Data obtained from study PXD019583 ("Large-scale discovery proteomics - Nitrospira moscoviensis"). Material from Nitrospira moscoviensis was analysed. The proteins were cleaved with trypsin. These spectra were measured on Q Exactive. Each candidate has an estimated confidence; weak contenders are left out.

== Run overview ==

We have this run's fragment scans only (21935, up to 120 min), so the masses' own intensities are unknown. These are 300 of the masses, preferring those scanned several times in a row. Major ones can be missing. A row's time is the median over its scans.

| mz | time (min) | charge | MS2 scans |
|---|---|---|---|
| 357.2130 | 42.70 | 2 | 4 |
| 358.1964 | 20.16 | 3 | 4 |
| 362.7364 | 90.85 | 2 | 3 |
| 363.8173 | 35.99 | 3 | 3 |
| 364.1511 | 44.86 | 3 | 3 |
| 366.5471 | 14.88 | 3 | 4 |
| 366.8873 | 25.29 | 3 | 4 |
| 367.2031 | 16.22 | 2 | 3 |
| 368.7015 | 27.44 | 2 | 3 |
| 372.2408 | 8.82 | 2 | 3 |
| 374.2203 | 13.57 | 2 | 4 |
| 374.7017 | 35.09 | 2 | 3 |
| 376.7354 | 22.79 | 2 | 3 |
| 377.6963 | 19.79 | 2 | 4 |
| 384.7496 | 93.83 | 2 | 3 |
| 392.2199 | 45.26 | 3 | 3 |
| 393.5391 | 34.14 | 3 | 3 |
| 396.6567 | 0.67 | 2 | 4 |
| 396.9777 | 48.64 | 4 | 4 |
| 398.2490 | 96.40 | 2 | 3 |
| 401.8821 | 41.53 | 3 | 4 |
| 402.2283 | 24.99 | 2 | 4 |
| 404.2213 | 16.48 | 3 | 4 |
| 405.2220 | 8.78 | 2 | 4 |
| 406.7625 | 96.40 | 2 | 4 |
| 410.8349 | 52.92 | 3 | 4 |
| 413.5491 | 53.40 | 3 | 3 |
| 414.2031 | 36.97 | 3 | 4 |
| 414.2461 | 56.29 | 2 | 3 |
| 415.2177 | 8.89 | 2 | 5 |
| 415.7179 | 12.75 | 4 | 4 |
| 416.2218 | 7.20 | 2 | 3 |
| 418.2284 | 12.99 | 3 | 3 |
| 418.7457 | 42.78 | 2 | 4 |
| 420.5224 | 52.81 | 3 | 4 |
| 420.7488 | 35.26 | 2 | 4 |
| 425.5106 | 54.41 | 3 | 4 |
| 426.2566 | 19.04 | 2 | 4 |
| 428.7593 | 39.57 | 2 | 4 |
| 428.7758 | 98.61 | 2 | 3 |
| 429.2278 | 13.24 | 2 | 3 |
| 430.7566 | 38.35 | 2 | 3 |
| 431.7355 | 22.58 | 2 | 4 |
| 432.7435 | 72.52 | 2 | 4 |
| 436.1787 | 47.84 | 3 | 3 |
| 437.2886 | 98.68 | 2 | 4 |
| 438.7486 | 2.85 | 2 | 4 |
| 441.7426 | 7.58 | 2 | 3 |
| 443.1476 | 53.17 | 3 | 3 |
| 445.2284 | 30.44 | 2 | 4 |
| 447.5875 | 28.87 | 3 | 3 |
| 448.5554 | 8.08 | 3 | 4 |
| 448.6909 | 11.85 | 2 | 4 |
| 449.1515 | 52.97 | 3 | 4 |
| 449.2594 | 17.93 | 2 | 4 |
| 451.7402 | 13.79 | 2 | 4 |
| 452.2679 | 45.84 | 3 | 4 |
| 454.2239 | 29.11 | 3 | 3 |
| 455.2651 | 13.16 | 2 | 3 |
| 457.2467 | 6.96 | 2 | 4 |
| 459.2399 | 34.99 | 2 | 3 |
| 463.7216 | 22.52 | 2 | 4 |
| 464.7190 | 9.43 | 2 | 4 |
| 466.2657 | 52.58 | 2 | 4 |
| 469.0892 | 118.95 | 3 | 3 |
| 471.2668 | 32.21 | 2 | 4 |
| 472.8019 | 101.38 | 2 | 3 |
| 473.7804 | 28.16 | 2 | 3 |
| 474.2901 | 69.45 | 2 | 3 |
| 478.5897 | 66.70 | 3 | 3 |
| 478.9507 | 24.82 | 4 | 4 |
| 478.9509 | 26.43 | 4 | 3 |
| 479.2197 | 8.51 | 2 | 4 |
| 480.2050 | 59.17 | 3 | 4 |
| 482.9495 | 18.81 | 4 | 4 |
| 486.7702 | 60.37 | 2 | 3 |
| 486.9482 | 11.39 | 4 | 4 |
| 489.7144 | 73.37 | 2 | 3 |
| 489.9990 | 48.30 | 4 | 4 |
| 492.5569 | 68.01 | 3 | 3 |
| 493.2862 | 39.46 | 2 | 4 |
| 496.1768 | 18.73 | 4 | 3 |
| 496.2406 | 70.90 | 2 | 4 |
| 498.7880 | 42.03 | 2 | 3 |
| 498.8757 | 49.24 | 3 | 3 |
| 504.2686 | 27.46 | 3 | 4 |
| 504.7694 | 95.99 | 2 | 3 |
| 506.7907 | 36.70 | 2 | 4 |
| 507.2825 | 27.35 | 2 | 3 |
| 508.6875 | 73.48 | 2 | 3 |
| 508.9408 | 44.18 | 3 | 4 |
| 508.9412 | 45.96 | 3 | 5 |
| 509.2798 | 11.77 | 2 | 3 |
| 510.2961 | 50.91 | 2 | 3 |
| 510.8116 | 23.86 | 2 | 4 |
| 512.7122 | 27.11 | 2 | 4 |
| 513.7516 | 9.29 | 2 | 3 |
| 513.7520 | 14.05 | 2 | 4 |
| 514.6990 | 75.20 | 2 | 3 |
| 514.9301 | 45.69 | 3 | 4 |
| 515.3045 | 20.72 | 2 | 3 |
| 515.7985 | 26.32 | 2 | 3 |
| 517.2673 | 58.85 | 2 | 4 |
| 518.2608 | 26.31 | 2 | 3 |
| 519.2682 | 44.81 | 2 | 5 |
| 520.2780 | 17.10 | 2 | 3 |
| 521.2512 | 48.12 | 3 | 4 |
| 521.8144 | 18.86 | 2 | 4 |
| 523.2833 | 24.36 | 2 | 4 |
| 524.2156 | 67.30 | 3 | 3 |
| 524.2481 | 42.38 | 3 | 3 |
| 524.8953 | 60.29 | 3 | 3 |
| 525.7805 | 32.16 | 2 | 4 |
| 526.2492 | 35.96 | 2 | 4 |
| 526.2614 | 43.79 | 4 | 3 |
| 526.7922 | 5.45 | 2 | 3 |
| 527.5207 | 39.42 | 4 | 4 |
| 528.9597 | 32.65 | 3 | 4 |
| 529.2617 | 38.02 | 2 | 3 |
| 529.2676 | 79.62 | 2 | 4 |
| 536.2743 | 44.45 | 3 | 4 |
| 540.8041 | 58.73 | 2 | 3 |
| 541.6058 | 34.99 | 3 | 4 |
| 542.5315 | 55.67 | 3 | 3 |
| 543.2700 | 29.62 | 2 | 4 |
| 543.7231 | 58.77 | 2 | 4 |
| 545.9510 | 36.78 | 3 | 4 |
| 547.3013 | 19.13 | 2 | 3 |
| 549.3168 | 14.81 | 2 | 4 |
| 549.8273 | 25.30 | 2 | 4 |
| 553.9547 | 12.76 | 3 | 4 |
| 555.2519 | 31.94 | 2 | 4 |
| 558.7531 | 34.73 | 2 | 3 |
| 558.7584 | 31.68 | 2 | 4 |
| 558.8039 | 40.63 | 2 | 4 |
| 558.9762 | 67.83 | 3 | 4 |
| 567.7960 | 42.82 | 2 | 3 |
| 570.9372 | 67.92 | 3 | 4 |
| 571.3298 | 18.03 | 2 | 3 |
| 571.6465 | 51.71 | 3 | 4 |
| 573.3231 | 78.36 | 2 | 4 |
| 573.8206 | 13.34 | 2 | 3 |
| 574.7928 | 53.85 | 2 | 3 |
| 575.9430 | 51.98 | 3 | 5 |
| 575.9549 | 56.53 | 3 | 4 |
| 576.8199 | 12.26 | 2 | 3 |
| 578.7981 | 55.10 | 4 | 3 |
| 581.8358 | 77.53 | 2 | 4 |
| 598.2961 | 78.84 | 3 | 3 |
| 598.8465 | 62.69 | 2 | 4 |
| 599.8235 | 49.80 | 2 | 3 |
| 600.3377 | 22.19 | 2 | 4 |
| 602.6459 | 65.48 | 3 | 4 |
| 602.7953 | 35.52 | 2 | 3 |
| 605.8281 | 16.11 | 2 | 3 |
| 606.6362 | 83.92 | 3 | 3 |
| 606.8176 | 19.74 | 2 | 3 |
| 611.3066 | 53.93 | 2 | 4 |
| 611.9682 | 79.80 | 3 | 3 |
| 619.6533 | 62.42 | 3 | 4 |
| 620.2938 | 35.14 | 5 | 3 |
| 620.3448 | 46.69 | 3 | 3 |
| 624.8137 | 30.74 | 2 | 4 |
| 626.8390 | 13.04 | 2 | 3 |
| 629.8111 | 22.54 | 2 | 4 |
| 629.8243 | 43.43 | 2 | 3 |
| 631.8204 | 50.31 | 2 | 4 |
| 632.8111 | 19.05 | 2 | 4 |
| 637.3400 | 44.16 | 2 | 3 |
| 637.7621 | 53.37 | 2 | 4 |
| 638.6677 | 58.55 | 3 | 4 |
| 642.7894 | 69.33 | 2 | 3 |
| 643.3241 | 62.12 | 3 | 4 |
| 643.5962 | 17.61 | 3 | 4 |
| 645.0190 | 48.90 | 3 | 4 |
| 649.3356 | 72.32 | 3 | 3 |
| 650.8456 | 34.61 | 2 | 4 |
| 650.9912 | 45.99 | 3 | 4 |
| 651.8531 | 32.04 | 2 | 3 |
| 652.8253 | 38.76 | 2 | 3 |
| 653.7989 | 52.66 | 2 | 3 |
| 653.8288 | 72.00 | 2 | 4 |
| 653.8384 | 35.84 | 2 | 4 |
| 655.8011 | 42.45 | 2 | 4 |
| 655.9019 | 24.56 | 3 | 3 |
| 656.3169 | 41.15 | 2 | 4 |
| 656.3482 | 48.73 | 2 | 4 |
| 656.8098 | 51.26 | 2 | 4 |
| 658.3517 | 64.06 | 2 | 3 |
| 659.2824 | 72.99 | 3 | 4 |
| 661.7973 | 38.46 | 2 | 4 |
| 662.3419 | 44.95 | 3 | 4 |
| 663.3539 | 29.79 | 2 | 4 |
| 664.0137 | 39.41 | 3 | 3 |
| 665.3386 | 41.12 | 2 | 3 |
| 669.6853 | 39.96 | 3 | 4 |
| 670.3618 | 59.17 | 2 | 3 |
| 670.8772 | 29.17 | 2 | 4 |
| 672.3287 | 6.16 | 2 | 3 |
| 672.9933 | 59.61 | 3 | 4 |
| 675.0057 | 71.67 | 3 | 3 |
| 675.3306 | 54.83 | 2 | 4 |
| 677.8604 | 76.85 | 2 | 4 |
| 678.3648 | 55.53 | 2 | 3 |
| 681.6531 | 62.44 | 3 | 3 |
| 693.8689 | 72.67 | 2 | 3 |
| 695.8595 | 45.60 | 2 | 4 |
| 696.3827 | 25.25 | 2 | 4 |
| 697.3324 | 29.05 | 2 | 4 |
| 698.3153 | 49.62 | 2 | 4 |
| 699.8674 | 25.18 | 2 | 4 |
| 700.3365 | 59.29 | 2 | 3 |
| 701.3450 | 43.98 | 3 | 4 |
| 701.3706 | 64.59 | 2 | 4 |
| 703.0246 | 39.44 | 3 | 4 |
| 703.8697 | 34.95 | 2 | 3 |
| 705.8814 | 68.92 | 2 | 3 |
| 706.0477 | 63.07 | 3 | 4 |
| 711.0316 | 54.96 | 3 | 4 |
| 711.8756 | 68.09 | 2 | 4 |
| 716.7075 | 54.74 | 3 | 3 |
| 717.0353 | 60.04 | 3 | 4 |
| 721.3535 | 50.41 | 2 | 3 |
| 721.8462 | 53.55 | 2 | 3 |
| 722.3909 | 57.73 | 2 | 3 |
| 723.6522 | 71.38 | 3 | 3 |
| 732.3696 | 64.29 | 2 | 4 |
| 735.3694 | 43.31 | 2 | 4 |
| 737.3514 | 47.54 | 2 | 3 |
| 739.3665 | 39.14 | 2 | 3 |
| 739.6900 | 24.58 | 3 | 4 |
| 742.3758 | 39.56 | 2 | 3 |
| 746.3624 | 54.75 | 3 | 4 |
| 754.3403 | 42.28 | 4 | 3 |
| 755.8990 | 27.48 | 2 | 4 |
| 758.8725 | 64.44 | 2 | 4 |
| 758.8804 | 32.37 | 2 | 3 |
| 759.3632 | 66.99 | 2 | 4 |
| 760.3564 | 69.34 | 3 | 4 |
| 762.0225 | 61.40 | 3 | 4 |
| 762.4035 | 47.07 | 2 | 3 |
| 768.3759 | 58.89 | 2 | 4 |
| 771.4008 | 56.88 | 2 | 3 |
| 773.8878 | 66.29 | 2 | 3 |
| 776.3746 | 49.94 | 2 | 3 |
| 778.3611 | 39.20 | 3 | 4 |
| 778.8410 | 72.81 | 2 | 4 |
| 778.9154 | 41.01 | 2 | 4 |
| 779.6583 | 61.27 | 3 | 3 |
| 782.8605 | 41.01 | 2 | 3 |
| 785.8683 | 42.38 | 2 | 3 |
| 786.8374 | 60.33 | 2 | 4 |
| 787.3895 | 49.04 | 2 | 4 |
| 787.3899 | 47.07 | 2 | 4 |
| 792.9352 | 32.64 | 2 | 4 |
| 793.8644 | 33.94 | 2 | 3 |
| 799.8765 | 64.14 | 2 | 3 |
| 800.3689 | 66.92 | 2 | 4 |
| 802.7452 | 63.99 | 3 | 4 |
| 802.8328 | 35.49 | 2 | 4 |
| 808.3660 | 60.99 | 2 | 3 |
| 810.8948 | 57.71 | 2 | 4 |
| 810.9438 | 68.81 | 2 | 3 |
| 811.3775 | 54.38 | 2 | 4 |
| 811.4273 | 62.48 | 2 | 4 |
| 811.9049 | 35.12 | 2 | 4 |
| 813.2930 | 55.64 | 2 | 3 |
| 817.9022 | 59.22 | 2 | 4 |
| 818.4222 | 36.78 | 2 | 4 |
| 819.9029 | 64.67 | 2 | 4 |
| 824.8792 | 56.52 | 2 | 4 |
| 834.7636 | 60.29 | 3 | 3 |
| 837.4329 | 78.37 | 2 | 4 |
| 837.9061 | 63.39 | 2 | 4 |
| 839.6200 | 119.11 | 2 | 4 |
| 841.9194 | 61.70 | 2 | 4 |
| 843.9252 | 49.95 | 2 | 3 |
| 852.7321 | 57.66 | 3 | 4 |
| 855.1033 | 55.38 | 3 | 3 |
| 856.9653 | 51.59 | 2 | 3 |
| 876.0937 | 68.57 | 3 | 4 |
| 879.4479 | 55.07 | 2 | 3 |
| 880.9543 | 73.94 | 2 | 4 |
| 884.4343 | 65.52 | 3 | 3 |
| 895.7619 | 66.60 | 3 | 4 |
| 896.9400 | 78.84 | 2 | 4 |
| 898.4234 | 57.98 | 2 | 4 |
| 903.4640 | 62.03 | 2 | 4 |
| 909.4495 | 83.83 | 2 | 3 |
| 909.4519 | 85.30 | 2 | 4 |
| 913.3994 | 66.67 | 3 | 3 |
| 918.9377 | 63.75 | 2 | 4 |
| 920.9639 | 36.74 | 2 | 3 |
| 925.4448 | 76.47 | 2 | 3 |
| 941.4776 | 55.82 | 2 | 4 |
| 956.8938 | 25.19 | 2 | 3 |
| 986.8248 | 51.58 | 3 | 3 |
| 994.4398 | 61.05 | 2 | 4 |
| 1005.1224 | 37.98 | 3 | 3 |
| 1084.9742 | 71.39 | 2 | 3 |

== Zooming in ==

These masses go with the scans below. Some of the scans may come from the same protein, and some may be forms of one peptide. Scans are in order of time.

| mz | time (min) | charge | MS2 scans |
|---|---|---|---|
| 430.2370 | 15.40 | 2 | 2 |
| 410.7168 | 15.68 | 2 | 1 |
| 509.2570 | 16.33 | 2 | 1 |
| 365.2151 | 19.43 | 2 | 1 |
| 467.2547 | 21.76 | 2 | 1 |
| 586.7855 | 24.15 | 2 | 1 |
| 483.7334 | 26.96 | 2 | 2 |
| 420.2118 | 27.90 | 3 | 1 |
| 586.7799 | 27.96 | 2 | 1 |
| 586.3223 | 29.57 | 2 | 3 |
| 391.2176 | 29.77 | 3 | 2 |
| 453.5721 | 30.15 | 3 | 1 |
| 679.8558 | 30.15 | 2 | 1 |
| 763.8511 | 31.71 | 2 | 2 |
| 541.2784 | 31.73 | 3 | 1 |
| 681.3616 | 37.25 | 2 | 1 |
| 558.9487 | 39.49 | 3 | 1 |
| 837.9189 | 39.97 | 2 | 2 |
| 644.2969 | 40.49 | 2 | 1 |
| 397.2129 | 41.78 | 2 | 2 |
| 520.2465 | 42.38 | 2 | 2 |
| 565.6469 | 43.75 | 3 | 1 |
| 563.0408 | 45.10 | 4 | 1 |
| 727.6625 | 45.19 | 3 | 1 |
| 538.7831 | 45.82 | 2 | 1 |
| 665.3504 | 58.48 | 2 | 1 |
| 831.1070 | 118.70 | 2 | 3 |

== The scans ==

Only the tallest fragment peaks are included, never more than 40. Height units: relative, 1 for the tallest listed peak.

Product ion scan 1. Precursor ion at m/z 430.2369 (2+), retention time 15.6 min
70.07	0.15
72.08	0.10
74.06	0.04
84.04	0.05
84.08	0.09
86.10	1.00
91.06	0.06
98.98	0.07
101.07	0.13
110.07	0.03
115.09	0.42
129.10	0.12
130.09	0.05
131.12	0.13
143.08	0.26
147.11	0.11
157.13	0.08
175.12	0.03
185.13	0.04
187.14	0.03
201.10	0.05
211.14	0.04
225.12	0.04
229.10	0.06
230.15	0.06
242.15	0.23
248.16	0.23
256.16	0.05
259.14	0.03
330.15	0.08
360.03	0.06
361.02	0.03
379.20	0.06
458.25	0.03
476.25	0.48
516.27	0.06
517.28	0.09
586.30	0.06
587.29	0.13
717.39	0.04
Peak identities:
m/z 86.10: immonium L/I
m/z 476.25: y4
m/z 115.09: a2
m/z 143.08: b2
m/z 242.15: int LQ
m/z 248.16: y2
m/z 70.07: immonium P
m/z 587.29: y5-NH3
m/z 101.07: immonium Q
m/z 129.10: y1-H2O
m/z 147.11: y1
m/z 84.08: immonium K-NH3
m/z 330.15: int PMT
m/z 157.13: int AL-CO
m/z 229.10: int PM
m/z 586.30: y5-H2O
m/z 230.15: y2-H2O
m/z 379.20: y3
m/z 84.04: immonium Q-NH3
m/z 130.09: y1-NH3
m/z 256.16: b3
m/z 201.10: int PM-CO
m/z 717.39: y6
m/z 185.13: int AL
m/z 74.06: immonium T
Proposed sequence: AALQPMTK
Match probability: 0.99

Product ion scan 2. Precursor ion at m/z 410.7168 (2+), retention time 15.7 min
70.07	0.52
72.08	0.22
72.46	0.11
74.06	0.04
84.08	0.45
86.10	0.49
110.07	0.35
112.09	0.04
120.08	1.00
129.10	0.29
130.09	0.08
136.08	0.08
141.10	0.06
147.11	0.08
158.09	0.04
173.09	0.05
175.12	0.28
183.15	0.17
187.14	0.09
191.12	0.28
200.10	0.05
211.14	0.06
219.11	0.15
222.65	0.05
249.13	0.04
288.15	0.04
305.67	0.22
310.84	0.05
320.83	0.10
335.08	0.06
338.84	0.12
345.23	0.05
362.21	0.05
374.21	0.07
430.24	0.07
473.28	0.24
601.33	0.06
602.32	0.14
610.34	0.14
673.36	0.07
Peak identities:
m/z 120.08: immonium F
m/z 191.12: a2
m/z 175.12: y1
m/z 473.28: y4
m/z 72.08: immonium V
m/z 219.11: b2
m/z 602.32: y5
m/z 374.21: y3
m/z 673.36: y6
m/z 158.09: y1-NH3
m/z 112.09: immonium R-NH3
Proposed sequence: FAEVAQR
Match probability: 0.99

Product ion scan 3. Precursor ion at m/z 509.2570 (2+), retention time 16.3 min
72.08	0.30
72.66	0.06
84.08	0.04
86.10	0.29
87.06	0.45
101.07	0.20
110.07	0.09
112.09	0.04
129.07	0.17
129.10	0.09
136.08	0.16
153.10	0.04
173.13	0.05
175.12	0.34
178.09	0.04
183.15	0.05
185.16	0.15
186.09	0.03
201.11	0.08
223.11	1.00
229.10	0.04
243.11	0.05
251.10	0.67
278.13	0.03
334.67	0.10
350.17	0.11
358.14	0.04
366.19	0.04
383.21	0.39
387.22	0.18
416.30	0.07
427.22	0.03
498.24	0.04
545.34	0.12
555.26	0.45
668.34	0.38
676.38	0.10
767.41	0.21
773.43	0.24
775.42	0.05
Peak identities:
m/z 223.11: a2
m/z 251.10: b2
m/z 555.26: y5
m/z 383.21: y3
m/z 668.34: y6
m/z 175.12: y1
m/z 72.08: immonium V
m/z 86.10: immonium L/I
m/z 767.41: y7
m/z 136.08: immonium Y
m/z 350.17: b3
m/z 334.67: y6²⁺
m/z 110.07: immonium H
m/z 112.09: immonium R-NH3
m/z 366.19: y3-NH3
m/z 498.24: y4
m/z 278.13: y5²⁺
Proposed sequence: SYVIGDHAR
Match probability: 0.99

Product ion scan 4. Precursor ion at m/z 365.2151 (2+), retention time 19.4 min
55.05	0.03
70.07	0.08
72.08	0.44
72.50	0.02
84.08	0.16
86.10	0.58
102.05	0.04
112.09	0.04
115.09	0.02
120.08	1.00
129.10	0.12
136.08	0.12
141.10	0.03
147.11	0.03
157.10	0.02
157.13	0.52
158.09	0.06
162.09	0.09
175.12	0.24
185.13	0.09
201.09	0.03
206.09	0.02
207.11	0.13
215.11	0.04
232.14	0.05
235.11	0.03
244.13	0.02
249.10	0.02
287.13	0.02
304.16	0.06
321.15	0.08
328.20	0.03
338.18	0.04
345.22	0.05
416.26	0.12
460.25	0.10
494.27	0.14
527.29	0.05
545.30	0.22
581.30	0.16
Peak identities:
m/z 86.10: immonium L/I
m/z 157.13: a2
m/z 175.12: y1
m/z 545.30: y5
m/z 416.26: y4
m/z 185.13: b2
m/z 158.09: y1-NH3
m/z 232.14: y2
m/z 345.22: y3
m/z 527.29: y5-H2O
m/z 112.09: immonium R-NH3
m/z 215.11: y2-NH3
m/z 102.05: immonium E
m/z 328.20: y3-NH3
Proposed sequence: AIEALGR
Match probability: 0.99

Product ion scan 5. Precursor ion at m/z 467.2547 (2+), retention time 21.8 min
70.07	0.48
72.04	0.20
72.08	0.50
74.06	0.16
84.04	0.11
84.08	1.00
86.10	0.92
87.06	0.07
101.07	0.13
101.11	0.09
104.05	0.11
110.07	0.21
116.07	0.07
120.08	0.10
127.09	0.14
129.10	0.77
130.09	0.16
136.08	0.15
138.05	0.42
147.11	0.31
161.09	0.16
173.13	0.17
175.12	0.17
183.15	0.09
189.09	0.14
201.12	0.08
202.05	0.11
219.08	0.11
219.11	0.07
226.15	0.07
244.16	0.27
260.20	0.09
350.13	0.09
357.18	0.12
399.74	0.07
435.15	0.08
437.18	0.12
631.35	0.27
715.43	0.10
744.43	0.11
Peak identities:
m/z 84.08: immonium K-NH3
m/z 86.10: immonium L/I
m/z 129.10: y1-H2O
m/z 72.08: immonium V
m/z 147.11: y1
m/z 244.16: y4²⁺
m/z 130.09: y1-NH3
m/z 101.07: immonium Q
m/z 357.18: int VEQ
m/z 84.04: immonium E-H2O
m/z 219.08: b2
m/z 104.05: immonium M
m/z 715.43: y6
m/z 260.20: y2
m/z 101.11: immonium K
Proposed sequence: AM(+15.99)VEQVLK
Match probability: 0.95

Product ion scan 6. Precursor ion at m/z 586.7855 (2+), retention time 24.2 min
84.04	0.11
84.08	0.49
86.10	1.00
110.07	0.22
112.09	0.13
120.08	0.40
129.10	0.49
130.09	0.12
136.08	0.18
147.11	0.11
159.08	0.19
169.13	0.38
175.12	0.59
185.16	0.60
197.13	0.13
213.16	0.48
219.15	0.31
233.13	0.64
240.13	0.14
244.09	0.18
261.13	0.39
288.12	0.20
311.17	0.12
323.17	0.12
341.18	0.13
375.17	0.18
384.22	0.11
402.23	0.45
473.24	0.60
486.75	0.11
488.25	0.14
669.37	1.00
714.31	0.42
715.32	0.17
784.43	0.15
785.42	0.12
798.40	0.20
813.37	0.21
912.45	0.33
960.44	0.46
Peak identities:
m/z 86.10: immonium L/I
m/z 669.37: y7
m/z 233.13: a2
m/z 473.24: y5
m/z 175.12: y1
m/z 261.13: b2
m/z 912.45: y9
m/z 375.17: b3
m/z 112.09: immonium R-NH3
m/z 197.13: b2-CH4SO
m/z 311.17: b3-CH4SO
m/z 84.04: immonium E-H2O
Proposed sequence: M(+15.99)LNEPVPGGSR
Match probability: 0.99

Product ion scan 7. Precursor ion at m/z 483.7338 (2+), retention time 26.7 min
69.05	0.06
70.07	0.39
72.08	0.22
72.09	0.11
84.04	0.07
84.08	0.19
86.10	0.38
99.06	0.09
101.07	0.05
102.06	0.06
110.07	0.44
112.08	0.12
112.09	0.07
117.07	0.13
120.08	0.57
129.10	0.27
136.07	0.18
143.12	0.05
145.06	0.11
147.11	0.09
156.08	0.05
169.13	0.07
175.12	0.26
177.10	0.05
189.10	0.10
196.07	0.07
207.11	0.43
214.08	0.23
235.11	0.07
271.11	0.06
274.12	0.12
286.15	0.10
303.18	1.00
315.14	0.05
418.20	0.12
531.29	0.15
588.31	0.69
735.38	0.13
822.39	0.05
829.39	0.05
Peak identities:
m/z 303.18: y2
m/z 588.31: y5
m/z 120.08: immonium F
m/z 207.11: int SF-CO
m/z 86.10: immonium L/I
m/z 175.12: y1
m/z 214.08: b3-H2O
m/z 531.29: y4
m/z 117.07: a2
m/z 735.38: y6
m/z 418.20: y3
m/z 145.06: b2
m/z 286.15: y2-NH3
m/z 112.09: immonium R-NH3
m/z 235.11: int SF
m/z 84.04: immonium Q-NH3
m/z 101.07: immonium Q
Proposed sequence: GSSFGIDQR
Match probability: 0.99

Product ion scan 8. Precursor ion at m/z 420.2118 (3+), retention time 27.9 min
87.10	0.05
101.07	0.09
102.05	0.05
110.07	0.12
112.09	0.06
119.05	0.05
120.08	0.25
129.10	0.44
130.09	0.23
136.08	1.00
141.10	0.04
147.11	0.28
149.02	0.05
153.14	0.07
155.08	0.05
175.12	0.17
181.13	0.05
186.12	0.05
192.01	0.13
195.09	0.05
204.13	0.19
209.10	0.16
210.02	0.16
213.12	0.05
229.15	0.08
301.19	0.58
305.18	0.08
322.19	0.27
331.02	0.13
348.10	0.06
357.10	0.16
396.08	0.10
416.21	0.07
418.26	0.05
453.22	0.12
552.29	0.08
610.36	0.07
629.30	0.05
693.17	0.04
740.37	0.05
Peak identities:
m/z 136.08: immonium Y
m/z 301.19: y3
m/z 129.10: y1-H2O
m/z 147.11: y1
m/z 322.19: b3
m/z 130.09: y1-NH3
m/z 204.13: y2
m/z 209.10: b2
m/z 110.07: immonium H
m/z 453.22: b4
m/z 101.07: immonium Q
m/z 552.29: b5
m/z 416.21: y4
m/z 186.12: y2-H2O
m/z 155.08: int PG
Proposed sequence: AHLMVYQDPGK
Match probability: 0.99

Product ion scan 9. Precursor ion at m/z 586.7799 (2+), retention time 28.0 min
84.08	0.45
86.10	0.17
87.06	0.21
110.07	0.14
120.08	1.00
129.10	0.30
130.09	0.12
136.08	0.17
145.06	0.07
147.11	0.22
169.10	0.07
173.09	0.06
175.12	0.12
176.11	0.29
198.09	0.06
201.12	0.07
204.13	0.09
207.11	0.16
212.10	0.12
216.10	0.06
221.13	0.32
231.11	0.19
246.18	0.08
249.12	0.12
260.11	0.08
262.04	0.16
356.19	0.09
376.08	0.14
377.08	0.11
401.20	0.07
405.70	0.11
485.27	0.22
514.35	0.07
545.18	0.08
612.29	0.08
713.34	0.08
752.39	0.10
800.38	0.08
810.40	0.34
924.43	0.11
Peak identities:
m/z 87.06: immonium N
m/z 175.12: y1
m/z 612.29: b6
m/z 173.09: b2
Proposed sequence: TAEPVNQEER
Match probability: 0.90

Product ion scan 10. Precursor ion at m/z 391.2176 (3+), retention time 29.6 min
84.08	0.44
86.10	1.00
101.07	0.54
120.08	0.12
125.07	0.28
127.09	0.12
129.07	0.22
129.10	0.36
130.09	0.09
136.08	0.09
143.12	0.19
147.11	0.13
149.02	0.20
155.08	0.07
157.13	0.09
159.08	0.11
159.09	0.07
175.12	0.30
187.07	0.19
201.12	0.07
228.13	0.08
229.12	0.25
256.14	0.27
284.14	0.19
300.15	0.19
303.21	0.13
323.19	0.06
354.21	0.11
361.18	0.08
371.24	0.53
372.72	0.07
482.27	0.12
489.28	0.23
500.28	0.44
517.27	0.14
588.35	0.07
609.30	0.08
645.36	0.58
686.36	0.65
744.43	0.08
Peak identities:
m/z 86.10: immonium L/I
m/z 645.36: y6
m/z 101.07: a2
m/z 84.08: immonium K-NH3
m/z 129.10: y1-H2O
m/z 489.28: y4
m/z 129.07: b2
m/z 300.15: int ALD
m/z 303.21: y2
m/z 147.11: y1
m/z 130.09: y1-NH3
m/z 744.43: y7
m/z 228.13: int AVG
m/z 588.35: y5
m/z 372.72: y7²⁺
m/z 323.19: y6²⁺
Proposed sequence: GALDAVGVADRK
Match probability: 0.99

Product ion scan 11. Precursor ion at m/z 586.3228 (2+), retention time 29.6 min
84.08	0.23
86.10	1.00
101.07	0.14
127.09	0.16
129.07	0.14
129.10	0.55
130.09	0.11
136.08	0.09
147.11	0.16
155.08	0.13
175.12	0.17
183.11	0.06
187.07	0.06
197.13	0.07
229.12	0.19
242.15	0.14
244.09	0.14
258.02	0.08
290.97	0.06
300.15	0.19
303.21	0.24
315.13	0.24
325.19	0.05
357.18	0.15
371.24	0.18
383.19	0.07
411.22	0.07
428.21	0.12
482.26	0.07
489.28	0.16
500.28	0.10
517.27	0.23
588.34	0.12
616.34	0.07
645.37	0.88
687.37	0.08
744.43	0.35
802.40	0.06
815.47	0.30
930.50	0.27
Same neutral mass as scan 10, in a different charge state and at about the same time. Recurring here: scan 10's b2, y1, y2, y4, y5, y6 and y7.
Peak identities:
m/z 86.10: immonium L/I
m/z 645.37: y6
m/z 129.10: y1-H2O
m/z 744.43: y7
m/z 815.47: y8
m/z 930.50: y9
m/z 303.21: y2
m/z 84.08: immonium K-NH3
m/z 300.15: int ALD
m/z 229.12: int LD
m/z 147.11: y1
m/z 489.28: y4
m/z 357.18: b4
m/z 129.07: b2
m/z 101.07: a2
m/z 242.15: b3
m/z 428.21: b5
m/z 588.34: y5
m/z 130.09: y1-NH3
m/z 187.07: int DA
Proposed sequence: GALDAVGVADRK
Match probability: 0.99

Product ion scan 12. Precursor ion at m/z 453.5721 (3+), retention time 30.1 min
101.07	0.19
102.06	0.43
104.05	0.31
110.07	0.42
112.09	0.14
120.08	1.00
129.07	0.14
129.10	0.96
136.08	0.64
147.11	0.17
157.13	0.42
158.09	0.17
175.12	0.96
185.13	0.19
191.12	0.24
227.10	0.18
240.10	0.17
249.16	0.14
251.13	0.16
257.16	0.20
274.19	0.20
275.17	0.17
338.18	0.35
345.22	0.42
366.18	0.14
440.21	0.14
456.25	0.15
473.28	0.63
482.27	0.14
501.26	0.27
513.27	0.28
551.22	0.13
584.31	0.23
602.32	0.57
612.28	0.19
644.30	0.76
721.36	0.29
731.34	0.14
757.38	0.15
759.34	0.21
Peak identities:
m/z 175.12: y1
m/z 644.30: b6
m/z 473.28: y4
m/z 602.32: y5
m/z 102.06: immonium E
m/z 345.22: y3
m/z 104.05: immonium M
m/z 513.27: b5
m/z 584.31: y5-H2O
m/z 274.19: y2
m/z 257.16: y2-NH3
m/z 101.07: immonium Q
m/z 158.09: y1-NH3
m/z 757.38: b7
m/z 112.09: immonium R-NH3
Proposed sequence: KPETGMIEQAVR
Match probability: 0.99

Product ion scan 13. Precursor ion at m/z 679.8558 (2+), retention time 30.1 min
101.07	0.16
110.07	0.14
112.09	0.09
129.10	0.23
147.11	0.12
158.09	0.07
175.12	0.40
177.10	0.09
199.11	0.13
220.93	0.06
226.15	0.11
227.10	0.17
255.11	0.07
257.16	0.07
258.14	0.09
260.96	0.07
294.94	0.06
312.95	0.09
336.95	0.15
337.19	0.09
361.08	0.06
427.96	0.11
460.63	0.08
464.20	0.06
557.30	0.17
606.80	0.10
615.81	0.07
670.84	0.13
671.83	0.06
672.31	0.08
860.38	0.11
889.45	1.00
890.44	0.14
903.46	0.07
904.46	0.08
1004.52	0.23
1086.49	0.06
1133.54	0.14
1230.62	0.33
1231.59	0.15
Peak identities:
m/z 175.12: y1
m/z 1230.62: y11
m/z 1004.52: y9
m/z 101.07: immonium Q
m/z 1133.54: y10
m/z 670.84: parent-H2O²⁺
m/z 226.15: b2
m/z 606.80: y11-H2O²⁺
m/z 337.19: b3-H2O
m/z 112.09: immonium R-NH3
m/z 904.46: y8 isotope
m/z 903.46: y8
m/z 158.09: y1-NH3
m/z 257.16: y2-NH3
m/z 615.81: y11²⁺
Proposed sequence: KPETGMIEQAVR
Match probability: 0.90

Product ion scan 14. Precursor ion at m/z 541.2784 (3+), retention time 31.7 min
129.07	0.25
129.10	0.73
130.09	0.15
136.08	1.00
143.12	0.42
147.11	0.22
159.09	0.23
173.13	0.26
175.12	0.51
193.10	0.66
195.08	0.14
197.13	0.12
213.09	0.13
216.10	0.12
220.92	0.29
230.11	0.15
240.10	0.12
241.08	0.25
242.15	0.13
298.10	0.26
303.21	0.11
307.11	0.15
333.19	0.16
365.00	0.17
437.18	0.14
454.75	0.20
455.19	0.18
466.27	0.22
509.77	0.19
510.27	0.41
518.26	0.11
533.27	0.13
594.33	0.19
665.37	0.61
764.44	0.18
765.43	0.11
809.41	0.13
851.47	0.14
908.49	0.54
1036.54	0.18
Peak identities:
m/z 136.08: immonium Y
m/z 665.37: y5
m/z 908.49: y8
m/z 175.12: y1
m/z 510.27: y9-NH3²⁺
m/z 298.10: b3-NH3
m/z 129.07: int GA
m/z 241.08: b2-NH3
m/z 466.27: y3
m/z 454.75: y8²⁺
m/z 509.77: y9-H2O²⁺
m/z 594.33: y4
m/z 764.44: y6
m/z 455.19: b5-H2O
m/z 1036.54: y9
m/z 333.19: y5²⁺
m/z 230.11: a2
m/z 851.47: y7
m/z 242.15: int LQ
m/z 240.10: b2-H2O
m/z 216.10: int GAS
m/z 303.21: y2
Proposed sequence: QEGASLQGSVAQYKR
Match probability: 0.99

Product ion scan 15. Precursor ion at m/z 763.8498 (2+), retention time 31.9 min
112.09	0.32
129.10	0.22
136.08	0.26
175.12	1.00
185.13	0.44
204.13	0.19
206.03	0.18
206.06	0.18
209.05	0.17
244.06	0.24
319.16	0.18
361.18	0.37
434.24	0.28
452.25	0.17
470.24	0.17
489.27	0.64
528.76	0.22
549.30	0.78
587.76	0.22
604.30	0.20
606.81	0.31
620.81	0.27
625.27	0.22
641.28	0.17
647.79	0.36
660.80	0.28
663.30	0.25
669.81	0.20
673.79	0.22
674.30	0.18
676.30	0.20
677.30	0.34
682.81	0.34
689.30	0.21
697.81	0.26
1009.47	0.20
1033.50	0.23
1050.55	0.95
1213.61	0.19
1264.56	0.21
Peak identities: none made
Proposed sequence: no reliable match

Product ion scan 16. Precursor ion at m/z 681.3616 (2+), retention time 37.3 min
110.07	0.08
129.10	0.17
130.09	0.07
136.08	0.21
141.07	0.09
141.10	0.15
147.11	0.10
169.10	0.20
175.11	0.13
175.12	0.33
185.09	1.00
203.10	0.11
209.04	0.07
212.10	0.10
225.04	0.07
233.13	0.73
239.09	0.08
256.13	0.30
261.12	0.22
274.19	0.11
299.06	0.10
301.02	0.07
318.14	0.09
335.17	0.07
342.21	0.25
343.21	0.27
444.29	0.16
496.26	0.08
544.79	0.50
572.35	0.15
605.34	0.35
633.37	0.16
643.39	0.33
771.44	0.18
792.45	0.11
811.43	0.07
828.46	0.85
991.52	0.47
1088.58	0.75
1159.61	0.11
Peak identities:
m/z 185.09: b2-H2O
m/z 828.46: y8
m/z 1088.58: y10
m/z 233.13: int PY-CO
m/z 544.79: y10²⁺
m/z 991.52: y9
m/z 175.12: y1
m/z 643.39: y6
m/z 256.13: b3-H2O
m/z 261.12: int PY
m/z 136.08: immonium Y
m/z 169.10: int AP
m/z 771.44: y7
m/z 444.29: y4
m/z 141.10: int AP-CO
m/z 572.35: y5
m/z 175.11: a2
m/z 274.19: y2
m/z 203.10: b2
m/z 1159.61: y11
m/z 318.14: int PYG
m/z 496.26: y9²⁺
m/z 811.43: y8-NH3
Proposed sequence: TTAPYGQAQGIVR
Match probability: 0.99

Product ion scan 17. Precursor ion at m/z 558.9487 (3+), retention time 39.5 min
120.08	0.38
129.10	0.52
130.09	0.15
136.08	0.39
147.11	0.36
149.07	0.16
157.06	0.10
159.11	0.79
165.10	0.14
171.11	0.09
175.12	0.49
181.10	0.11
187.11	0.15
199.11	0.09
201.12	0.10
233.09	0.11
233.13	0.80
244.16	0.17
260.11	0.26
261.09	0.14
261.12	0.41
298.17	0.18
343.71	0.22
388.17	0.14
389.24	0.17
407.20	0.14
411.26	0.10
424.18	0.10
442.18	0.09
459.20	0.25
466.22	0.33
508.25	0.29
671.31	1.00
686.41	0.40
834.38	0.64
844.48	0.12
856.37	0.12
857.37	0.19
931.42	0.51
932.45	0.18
Peak identities:
m/z 129.10: y1-H2O
m/z 686.41: y6
m/z 147.11: y1
m/z 260.11: b2
m/z 459.20: b4
m/z 343.71: y6²⁺
m/z 389.24: y3
m/z 130.09: y1-NH3
m/z 388.17: b3
m/z 844.48: y8
Proposed sequence: MQQAPSTSSAPTVLEK
Match probability: 0.90

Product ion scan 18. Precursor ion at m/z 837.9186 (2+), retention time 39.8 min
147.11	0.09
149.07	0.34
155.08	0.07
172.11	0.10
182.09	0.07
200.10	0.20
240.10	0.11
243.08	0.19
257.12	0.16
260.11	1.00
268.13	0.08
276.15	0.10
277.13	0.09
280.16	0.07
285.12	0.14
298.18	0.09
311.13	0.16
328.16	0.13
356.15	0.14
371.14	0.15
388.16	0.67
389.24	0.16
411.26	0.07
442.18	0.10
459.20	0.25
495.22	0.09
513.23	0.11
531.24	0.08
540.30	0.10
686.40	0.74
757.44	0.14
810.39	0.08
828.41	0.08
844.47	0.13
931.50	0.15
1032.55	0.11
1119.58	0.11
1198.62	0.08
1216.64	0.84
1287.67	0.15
The same neutral mass as scan 17, at another charge and at about the same time. Recurring here: scan 17's b2, b3, b4, y1, y3, y6 and y8.
Peak identities:
m/z 260.11: b2
m/z 1216.64: y12
m/z 686.40: y6
m/z 388.16: b3
m/z 459.20: b4
m/z 200.10: int QA
m/z 243.08: b2-NH3
m/z 257.12: int QQ
m/z 389.24: y3
m/z 931.50: y9
m/z 371.14: b3-NH3
m/z 1287.67: y13
m/z 757.44: y7
m/z 844.47: y8
m/z 328.16: int QQA
m/z 1032.55: y10
m/z 1119.58: y11
m/z 172.11: int QA-CO
m/z 276.15: y2
m/z 540.30: int PTVLE
m/z 442.18: b4-NH3
m/z 147.11: y1
m/z 298.18: int PTV
m/z 531.24: int PSTSSA
m/z 1198.62: y12-H2O
m/z 411.26: int PTVL
m/z 280.16: int PTV-H2O
Proposed sequence: MQQAPSTSSAPTVLEK
Match probability: 0.99

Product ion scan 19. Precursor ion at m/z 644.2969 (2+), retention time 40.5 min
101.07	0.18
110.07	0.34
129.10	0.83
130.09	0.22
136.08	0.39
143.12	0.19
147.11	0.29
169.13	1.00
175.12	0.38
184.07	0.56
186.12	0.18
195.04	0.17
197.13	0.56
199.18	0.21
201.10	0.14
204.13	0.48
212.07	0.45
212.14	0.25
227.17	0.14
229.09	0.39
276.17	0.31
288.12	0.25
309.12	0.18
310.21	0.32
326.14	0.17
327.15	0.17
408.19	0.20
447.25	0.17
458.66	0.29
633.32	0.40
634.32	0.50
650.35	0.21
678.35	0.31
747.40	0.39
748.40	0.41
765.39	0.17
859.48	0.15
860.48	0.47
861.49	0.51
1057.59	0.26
Peak identities: none made
Proposed sequence: none found

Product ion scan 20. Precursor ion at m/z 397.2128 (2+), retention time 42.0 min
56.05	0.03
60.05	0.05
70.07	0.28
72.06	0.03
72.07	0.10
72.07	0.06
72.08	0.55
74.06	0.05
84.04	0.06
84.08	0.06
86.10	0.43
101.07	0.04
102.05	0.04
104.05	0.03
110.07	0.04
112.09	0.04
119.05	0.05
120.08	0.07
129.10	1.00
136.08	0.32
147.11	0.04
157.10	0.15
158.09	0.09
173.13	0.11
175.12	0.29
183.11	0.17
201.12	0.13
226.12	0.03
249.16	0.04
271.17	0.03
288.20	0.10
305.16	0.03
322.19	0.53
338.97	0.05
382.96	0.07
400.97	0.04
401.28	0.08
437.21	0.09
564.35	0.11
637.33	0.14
Peak identities:
m/z 129.10: a2
m/z 72.08: immonium V
m/z 322.19: y2
m/z 86.10: immonium L/I
m/z 175.12: y1
m/z 183.11: int SL-H2O
m/z 157.10: b2
m/z 637.33: y5
m/z 201.12: int SL
m/z 173.13: int SL-CO
m/z 437.21: y3
m/z 158.09: y1-NH3
m/z 120.08: immonium F
m/z 60.05: immonium S
m/z 112.09: immonium R-NH3
m/z 305.16: y2-NH3
m/z 226.12: b3-H2O
Proposed sequence: GVSLDFR
Match probability: 0.95

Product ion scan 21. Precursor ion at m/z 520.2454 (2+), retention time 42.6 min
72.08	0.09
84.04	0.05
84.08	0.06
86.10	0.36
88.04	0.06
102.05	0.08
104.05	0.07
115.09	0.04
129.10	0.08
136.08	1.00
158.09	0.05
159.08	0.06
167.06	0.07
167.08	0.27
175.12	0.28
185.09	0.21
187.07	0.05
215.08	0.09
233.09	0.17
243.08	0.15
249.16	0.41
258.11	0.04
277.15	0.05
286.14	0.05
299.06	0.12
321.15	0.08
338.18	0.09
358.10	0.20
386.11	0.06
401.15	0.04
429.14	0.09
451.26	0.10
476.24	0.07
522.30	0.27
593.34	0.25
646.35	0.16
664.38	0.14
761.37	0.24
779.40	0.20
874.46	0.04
Peak identities:
m/z 136.08: immonium Y
m/z 86.10: immonium L/I
m/z 175.12: y1
m/z 522.30: y4
m/z 593.34: y5
m/z 358.10: b3-H2O
m/z 779.40: y7
m/z 233.09: a2
m/z 243.08: b2-H2O
m/z 664.38: y6
m/z 451.26: y3
m/z 429.14: b4-H2O
m/z 338.18: y2
m/z 102.05: a1
m/z 321.15: y2-NH3
m/z 104.05: immonium M
m/z 88.04: immonium D
m/z 159.08: int DA-CO
m/z 84.04: immonium E-H2O
m/z 158.09: y1-NH3
m/z 187.07: int DA
m/z 258.11: int DAA
Proposed sequence: EMDAAALYR
Match probability: 0.99
Probably mixed in: YLDGLTAER (2+), giving b2 277.15, y4 476.24, y6 646.35, y7 761.37, y8 874.46

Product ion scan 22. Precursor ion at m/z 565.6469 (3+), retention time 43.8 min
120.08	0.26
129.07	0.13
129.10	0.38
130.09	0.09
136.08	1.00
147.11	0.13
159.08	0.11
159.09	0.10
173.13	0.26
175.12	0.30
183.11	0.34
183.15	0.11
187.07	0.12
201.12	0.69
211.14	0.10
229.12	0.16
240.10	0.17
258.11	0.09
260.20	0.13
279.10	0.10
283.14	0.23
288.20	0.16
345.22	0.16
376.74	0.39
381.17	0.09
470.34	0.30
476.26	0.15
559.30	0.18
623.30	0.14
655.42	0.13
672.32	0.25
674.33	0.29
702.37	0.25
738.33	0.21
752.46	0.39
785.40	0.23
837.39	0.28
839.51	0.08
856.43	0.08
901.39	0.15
Peak identities:
m/z 376.74: y7²⁺
m/z 752.46: y7
m/z 129.10: y1-H2O
m/z 470.34: y4
m/z 672.32: b6
m/z 785.40: b7
m/z 283.14: int PGQ
m/z 260.20: y2
m/z 655.42: y6
m/z 147.11: y1
m/z 211.14: b2-NH3
m/z 130.09: y1-NH3
m/z 856.43: b8
m/z 839.51: y8
Proposed sequence: KVEEGELASPGQPLLK
Match probability: 0.99
Probably mixed in: EVYDM(+15.99)MGIR (2+), giving y1 175.12, b2 229.12, y2 288.20, y3 345.22, y4 476.26, y5 623.30, y7 901.39

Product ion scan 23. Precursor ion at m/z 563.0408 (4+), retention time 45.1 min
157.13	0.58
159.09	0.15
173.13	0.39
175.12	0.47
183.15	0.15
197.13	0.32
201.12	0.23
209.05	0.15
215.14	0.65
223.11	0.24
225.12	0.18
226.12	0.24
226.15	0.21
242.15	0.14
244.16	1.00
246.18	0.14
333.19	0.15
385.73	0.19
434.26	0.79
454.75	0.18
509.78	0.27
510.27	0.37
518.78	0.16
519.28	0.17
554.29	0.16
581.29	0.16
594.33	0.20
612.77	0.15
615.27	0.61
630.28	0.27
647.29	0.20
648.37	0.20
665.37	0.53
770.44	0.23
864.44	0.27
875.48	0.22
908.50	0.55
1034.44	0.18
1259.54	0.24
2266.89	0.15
Compared with scan 14, the neutral mass is about 627.32 Da heavier. The peaks in common include scan 14's y1, y4, y5, y5²⁺, y8 and y8²⁺.
Peak identities:
m/z 215.14: a2
m/z 908.50: y8
m/z 665.37: y5
m/z 175.12: y1
m/z 510.27: y9-NH3²⁺
m/z 509.78: y9-H2O²⁺
m/z 875.48: y16²⁺
m/z 594.33: y4
m/z 225.12: b2-H2O
m/z 454.75: y8²⁺
m/z 519.28: y9²⁺ isotope
m/z 518.78: y9²⁺
m/z 333.19: y5²⁺
Proposed sequence: ELADAKQEGASLQGSVAQYKR
Match probability: 0.90

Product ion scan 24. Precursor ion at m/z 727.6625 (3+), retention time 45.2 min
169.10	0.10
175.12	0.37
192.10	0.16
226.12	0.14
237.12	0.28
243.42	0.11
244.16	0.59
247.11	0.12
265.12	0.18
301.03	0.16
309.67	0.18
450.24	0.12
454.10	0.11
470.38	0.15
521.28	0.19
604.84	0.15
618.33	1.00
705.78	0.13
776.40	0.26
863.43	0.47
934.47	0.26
Peak identities:
m/z 618.33: y6
m/z 863.43: y9
m/z 175.12: y1
m/z 237.12: a2
m/z 934.47: y10
m/z 776.40: y8
m/z 521.28: y5
m/z 265.12: b2
m/z 309.67: y6²⁺
m/z 247.11: b2-H2O
m/z 450.24: y4
m/z 169.10: int AP
Proposed sequence: YTSGSGGTGGYGTTASSAPAAGFR
Match probability: 0.90

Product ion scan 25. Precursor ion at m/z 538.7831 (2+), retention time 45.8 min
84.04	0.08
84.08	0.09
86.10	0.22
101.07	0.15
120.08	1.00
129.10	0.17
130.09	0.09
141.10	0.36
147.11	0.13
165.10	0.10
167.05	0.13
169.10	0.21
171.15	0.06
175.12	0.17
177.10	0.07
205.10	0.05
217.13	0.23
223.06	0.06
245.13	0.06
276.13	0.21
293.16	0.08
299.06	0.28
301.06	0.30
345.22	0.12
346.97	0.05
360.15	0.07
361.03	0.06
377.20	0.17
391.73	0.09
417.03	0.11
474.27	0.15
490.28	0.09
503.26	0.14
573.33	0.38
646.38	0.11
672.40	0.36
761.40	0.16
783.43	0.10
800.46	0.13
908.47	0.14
Peak identities:
m/z 120.08: immonium F
m/z 141.10: a2
m/z 217.13: int PF-CO
m/z 86.10: immonium L/I
m/z 169.10: b2
m/z 377.20: y3
m/z 129.10: y1-H2O
m/z 761.40: y7
m/z 503.26: y9²⁺
m/z 908.47: y8
m/z 147.11: y1
m/z 646.38: y6
m/z 490.28: y4
m/z 84.08: immonium K-NH3
m/z 130.09: y1-NH3
m/z 84.04: immonium E-H2O
m/z 360.15: int PFD
m/z 245.13: int PF
Proposed sequence: APFDGVITEK
Match probability: 0.99
Probably mixed in: AGFQVVEAVR (2+), giving y1 175.12, b3 276.13, y3 345.22, y4 474.27, y5 573.33, y6 672.40, y7 800.46

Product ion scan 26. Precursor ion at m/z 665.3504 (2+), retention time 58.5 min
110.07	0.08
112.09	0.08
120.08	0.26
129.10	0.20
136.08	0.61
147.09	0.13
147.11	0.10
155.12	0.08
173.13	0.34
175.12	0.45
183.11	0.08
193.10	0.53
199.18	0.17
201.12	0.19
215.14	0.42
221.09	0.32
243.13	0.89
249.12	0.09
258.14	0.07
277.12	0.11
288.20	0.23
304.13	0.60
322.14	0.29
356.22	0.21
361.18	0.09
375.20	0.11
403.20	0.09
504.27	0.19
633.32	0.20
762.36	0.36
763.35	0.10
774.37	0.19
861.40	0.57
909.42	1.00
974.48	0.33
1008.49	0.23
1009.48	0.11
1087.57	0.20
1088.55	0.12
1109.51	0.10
Peak identities:
m/z 243.13: b2
m/z 861.40: y8
m/z 175.12: y1
m/z 215.14: a2
m/z 974.48: y9
m/z 356.22: b3
m/z 1087.57: y10
m/z 774.37: y7
m/z 361.18: y3
m/z 112.09: immonium R-NH3
m/z 258.14: int LSG
Proposed sequence: IEILSGLNEGER
Match probability: 0.99
Probably mixed in: GYTVFEESELR (2+), giving b2 221.09, y2 288.20, b3 322.14, y4 504.27, y5 633.32, y6 762.36, y7 909.42, y8 1008.49

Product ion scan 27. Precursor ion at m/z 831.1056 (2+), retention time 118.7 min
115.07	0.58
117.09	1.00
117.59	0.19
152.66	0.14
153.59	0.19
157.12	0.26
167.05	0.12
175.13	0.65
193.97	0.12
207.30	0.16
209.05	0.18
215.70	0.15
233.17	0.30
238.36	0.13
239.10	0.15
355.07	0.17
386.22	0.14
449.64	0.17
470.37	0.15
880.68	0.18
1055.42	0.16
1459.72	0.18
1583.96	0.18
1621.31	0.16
Peak identities: none made
Proposed sequence: no reliable match

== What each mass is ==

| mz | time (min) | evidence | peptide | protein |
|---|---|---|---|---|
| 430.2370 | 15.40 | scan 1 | AALQPMTK | fabG |
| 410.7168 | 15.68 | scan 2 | FAEVAQR | gmhB |
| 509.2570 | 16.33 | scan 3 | SYVIGDHAR | gmhB |
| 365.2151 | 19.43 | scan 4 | AIEALGR | fabG |
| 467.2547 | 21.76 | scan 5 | AM(+15.99)VEQVLK | fabG |
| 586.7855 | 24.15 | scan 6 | M(+15.99)LNEPVPGGSR | Putative Quinol-cytochrome c reductase, cytochrome b subunit (A0A0K2G872) |
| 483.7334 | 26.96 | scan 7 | GSSFGIDQR | Uncharacterized protein (A0A0K2G937) |
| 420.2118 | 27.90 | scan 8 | AHLMVYQDPGK | Lipoprotein (A0A0K2GBS1) |
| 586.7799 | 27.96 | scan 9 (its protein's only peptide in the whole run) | TAEPVNQEER | MEKHLA domain-containing protein (A0A0K2GKM4) (rests on one peptide) |
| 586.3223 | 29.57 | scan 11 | GALDAVGVADRK | rpsL |
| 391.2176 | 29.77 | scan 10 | GALDAVGVADRK | rpsL |
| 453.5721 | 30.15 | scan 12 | KPETGMIEQAVR | gmhB |
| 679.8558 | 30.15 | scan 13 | KPETGMIEQAVR | gmhB |
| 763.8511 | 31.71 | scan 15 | unlabelled | - |
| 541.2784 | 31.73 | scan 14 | QEGASLQGSVAQYKR | Uncharacterized protein (A0A0K2GBX7) |
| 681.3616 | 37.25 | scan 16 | TTAPYGQAQGIVR | gmhB |
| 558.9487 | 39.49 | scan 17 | MQQAPSTSSAPTVLEK | Putative Quinol-cytochrome c reductase, cytochrome b subunit (A0A0K2G872) |
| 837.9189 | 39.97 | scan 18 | MQQAPSTSSAPTVLEK | Putative Quinol-cytochrome c reductase, cytochrome b subunit (A0A0K2G872) |
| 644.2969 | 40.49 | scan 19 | unlabelled | - |
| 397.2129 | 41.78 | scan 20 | GVSLDFR | Uncharacterized protein (A0A0K2G937) |
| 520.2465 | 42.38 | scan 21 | EMDAAALYR | Uncharacterized protein (A0A0K2GBX7) |
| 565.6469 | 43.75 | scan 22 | KVEEGELASPGQPLLK | RND-type efflux transporter, membrane-fusion protein (A0A0K2GHE9) |
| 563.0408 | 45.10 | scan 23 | ELADAKQEGASLQGSVAQYKR | Uncharacterized protein (A0A0K2GBX7) |
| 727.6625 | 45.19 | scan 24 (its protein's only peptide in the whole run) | YTSGSGGTGGYGTTASSAPAAGFR | DUF4136 domain-containing protein (A0A0K2G8P2) (rests on one peptide) |
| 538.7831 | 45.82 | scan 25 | APFDGVITEK | RND-type efflux transporter, membrane-fusion protein (A0A0K2GHE9) |
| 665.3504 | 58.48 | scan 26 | IEILSGLNEGER | RND-type efflux transporter, membrane-fusion protein (A0A0K2GHE9) |
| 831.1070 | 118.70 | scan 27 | unlabelled | - |

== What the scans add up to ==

- Scans 1, 4 and 5: 3 peptides of 3-oxoacyl-[acyl-carrier-protein] reductase (fabG, A0A0K2G836). These scans cover residues 48-54, 71-78 and 123-130 of its 247 residues.
- Scans 2, 3, 12, 13 and 16: 4 peptides of lipopolysaccharide heptosyltransferase II (gmhB, A0A0K2GGF9). These scans cover residues 219-225, 314-326, 490-501 and 510-518 of its 594 residues.
- Scans 6, 17 and 18: 2 peptides of Putative Quinol-cytochrome c reductase, cytochrome b subunit (NITMOv2_0735, A0A0K2G872). These scans cover residues 4-19 and 37-47 of its 373 residues.
- Scans 7 and 20: 2 peptides of Uncharacterized protein (NITMOv2_0686, A0A0K2G937). These scans cover residues 42-50 and 101-107 of its 138 residues.
- Scans 14, 21 and 23: 3 peptides of Uncharacterized protein (NITMOv2_2039, A0A0K2GBX7). These scans cover residues 76-84 and 111-131 of its 229 residues.
- Scans 22, 25 and 26: 3 peptides of RND-type efflux transporter, membrane-fusion protein (NITMOv2_3977, A0A0K2GHE9). These scans cover residues 171-196 and 323-334 of its 354 residues.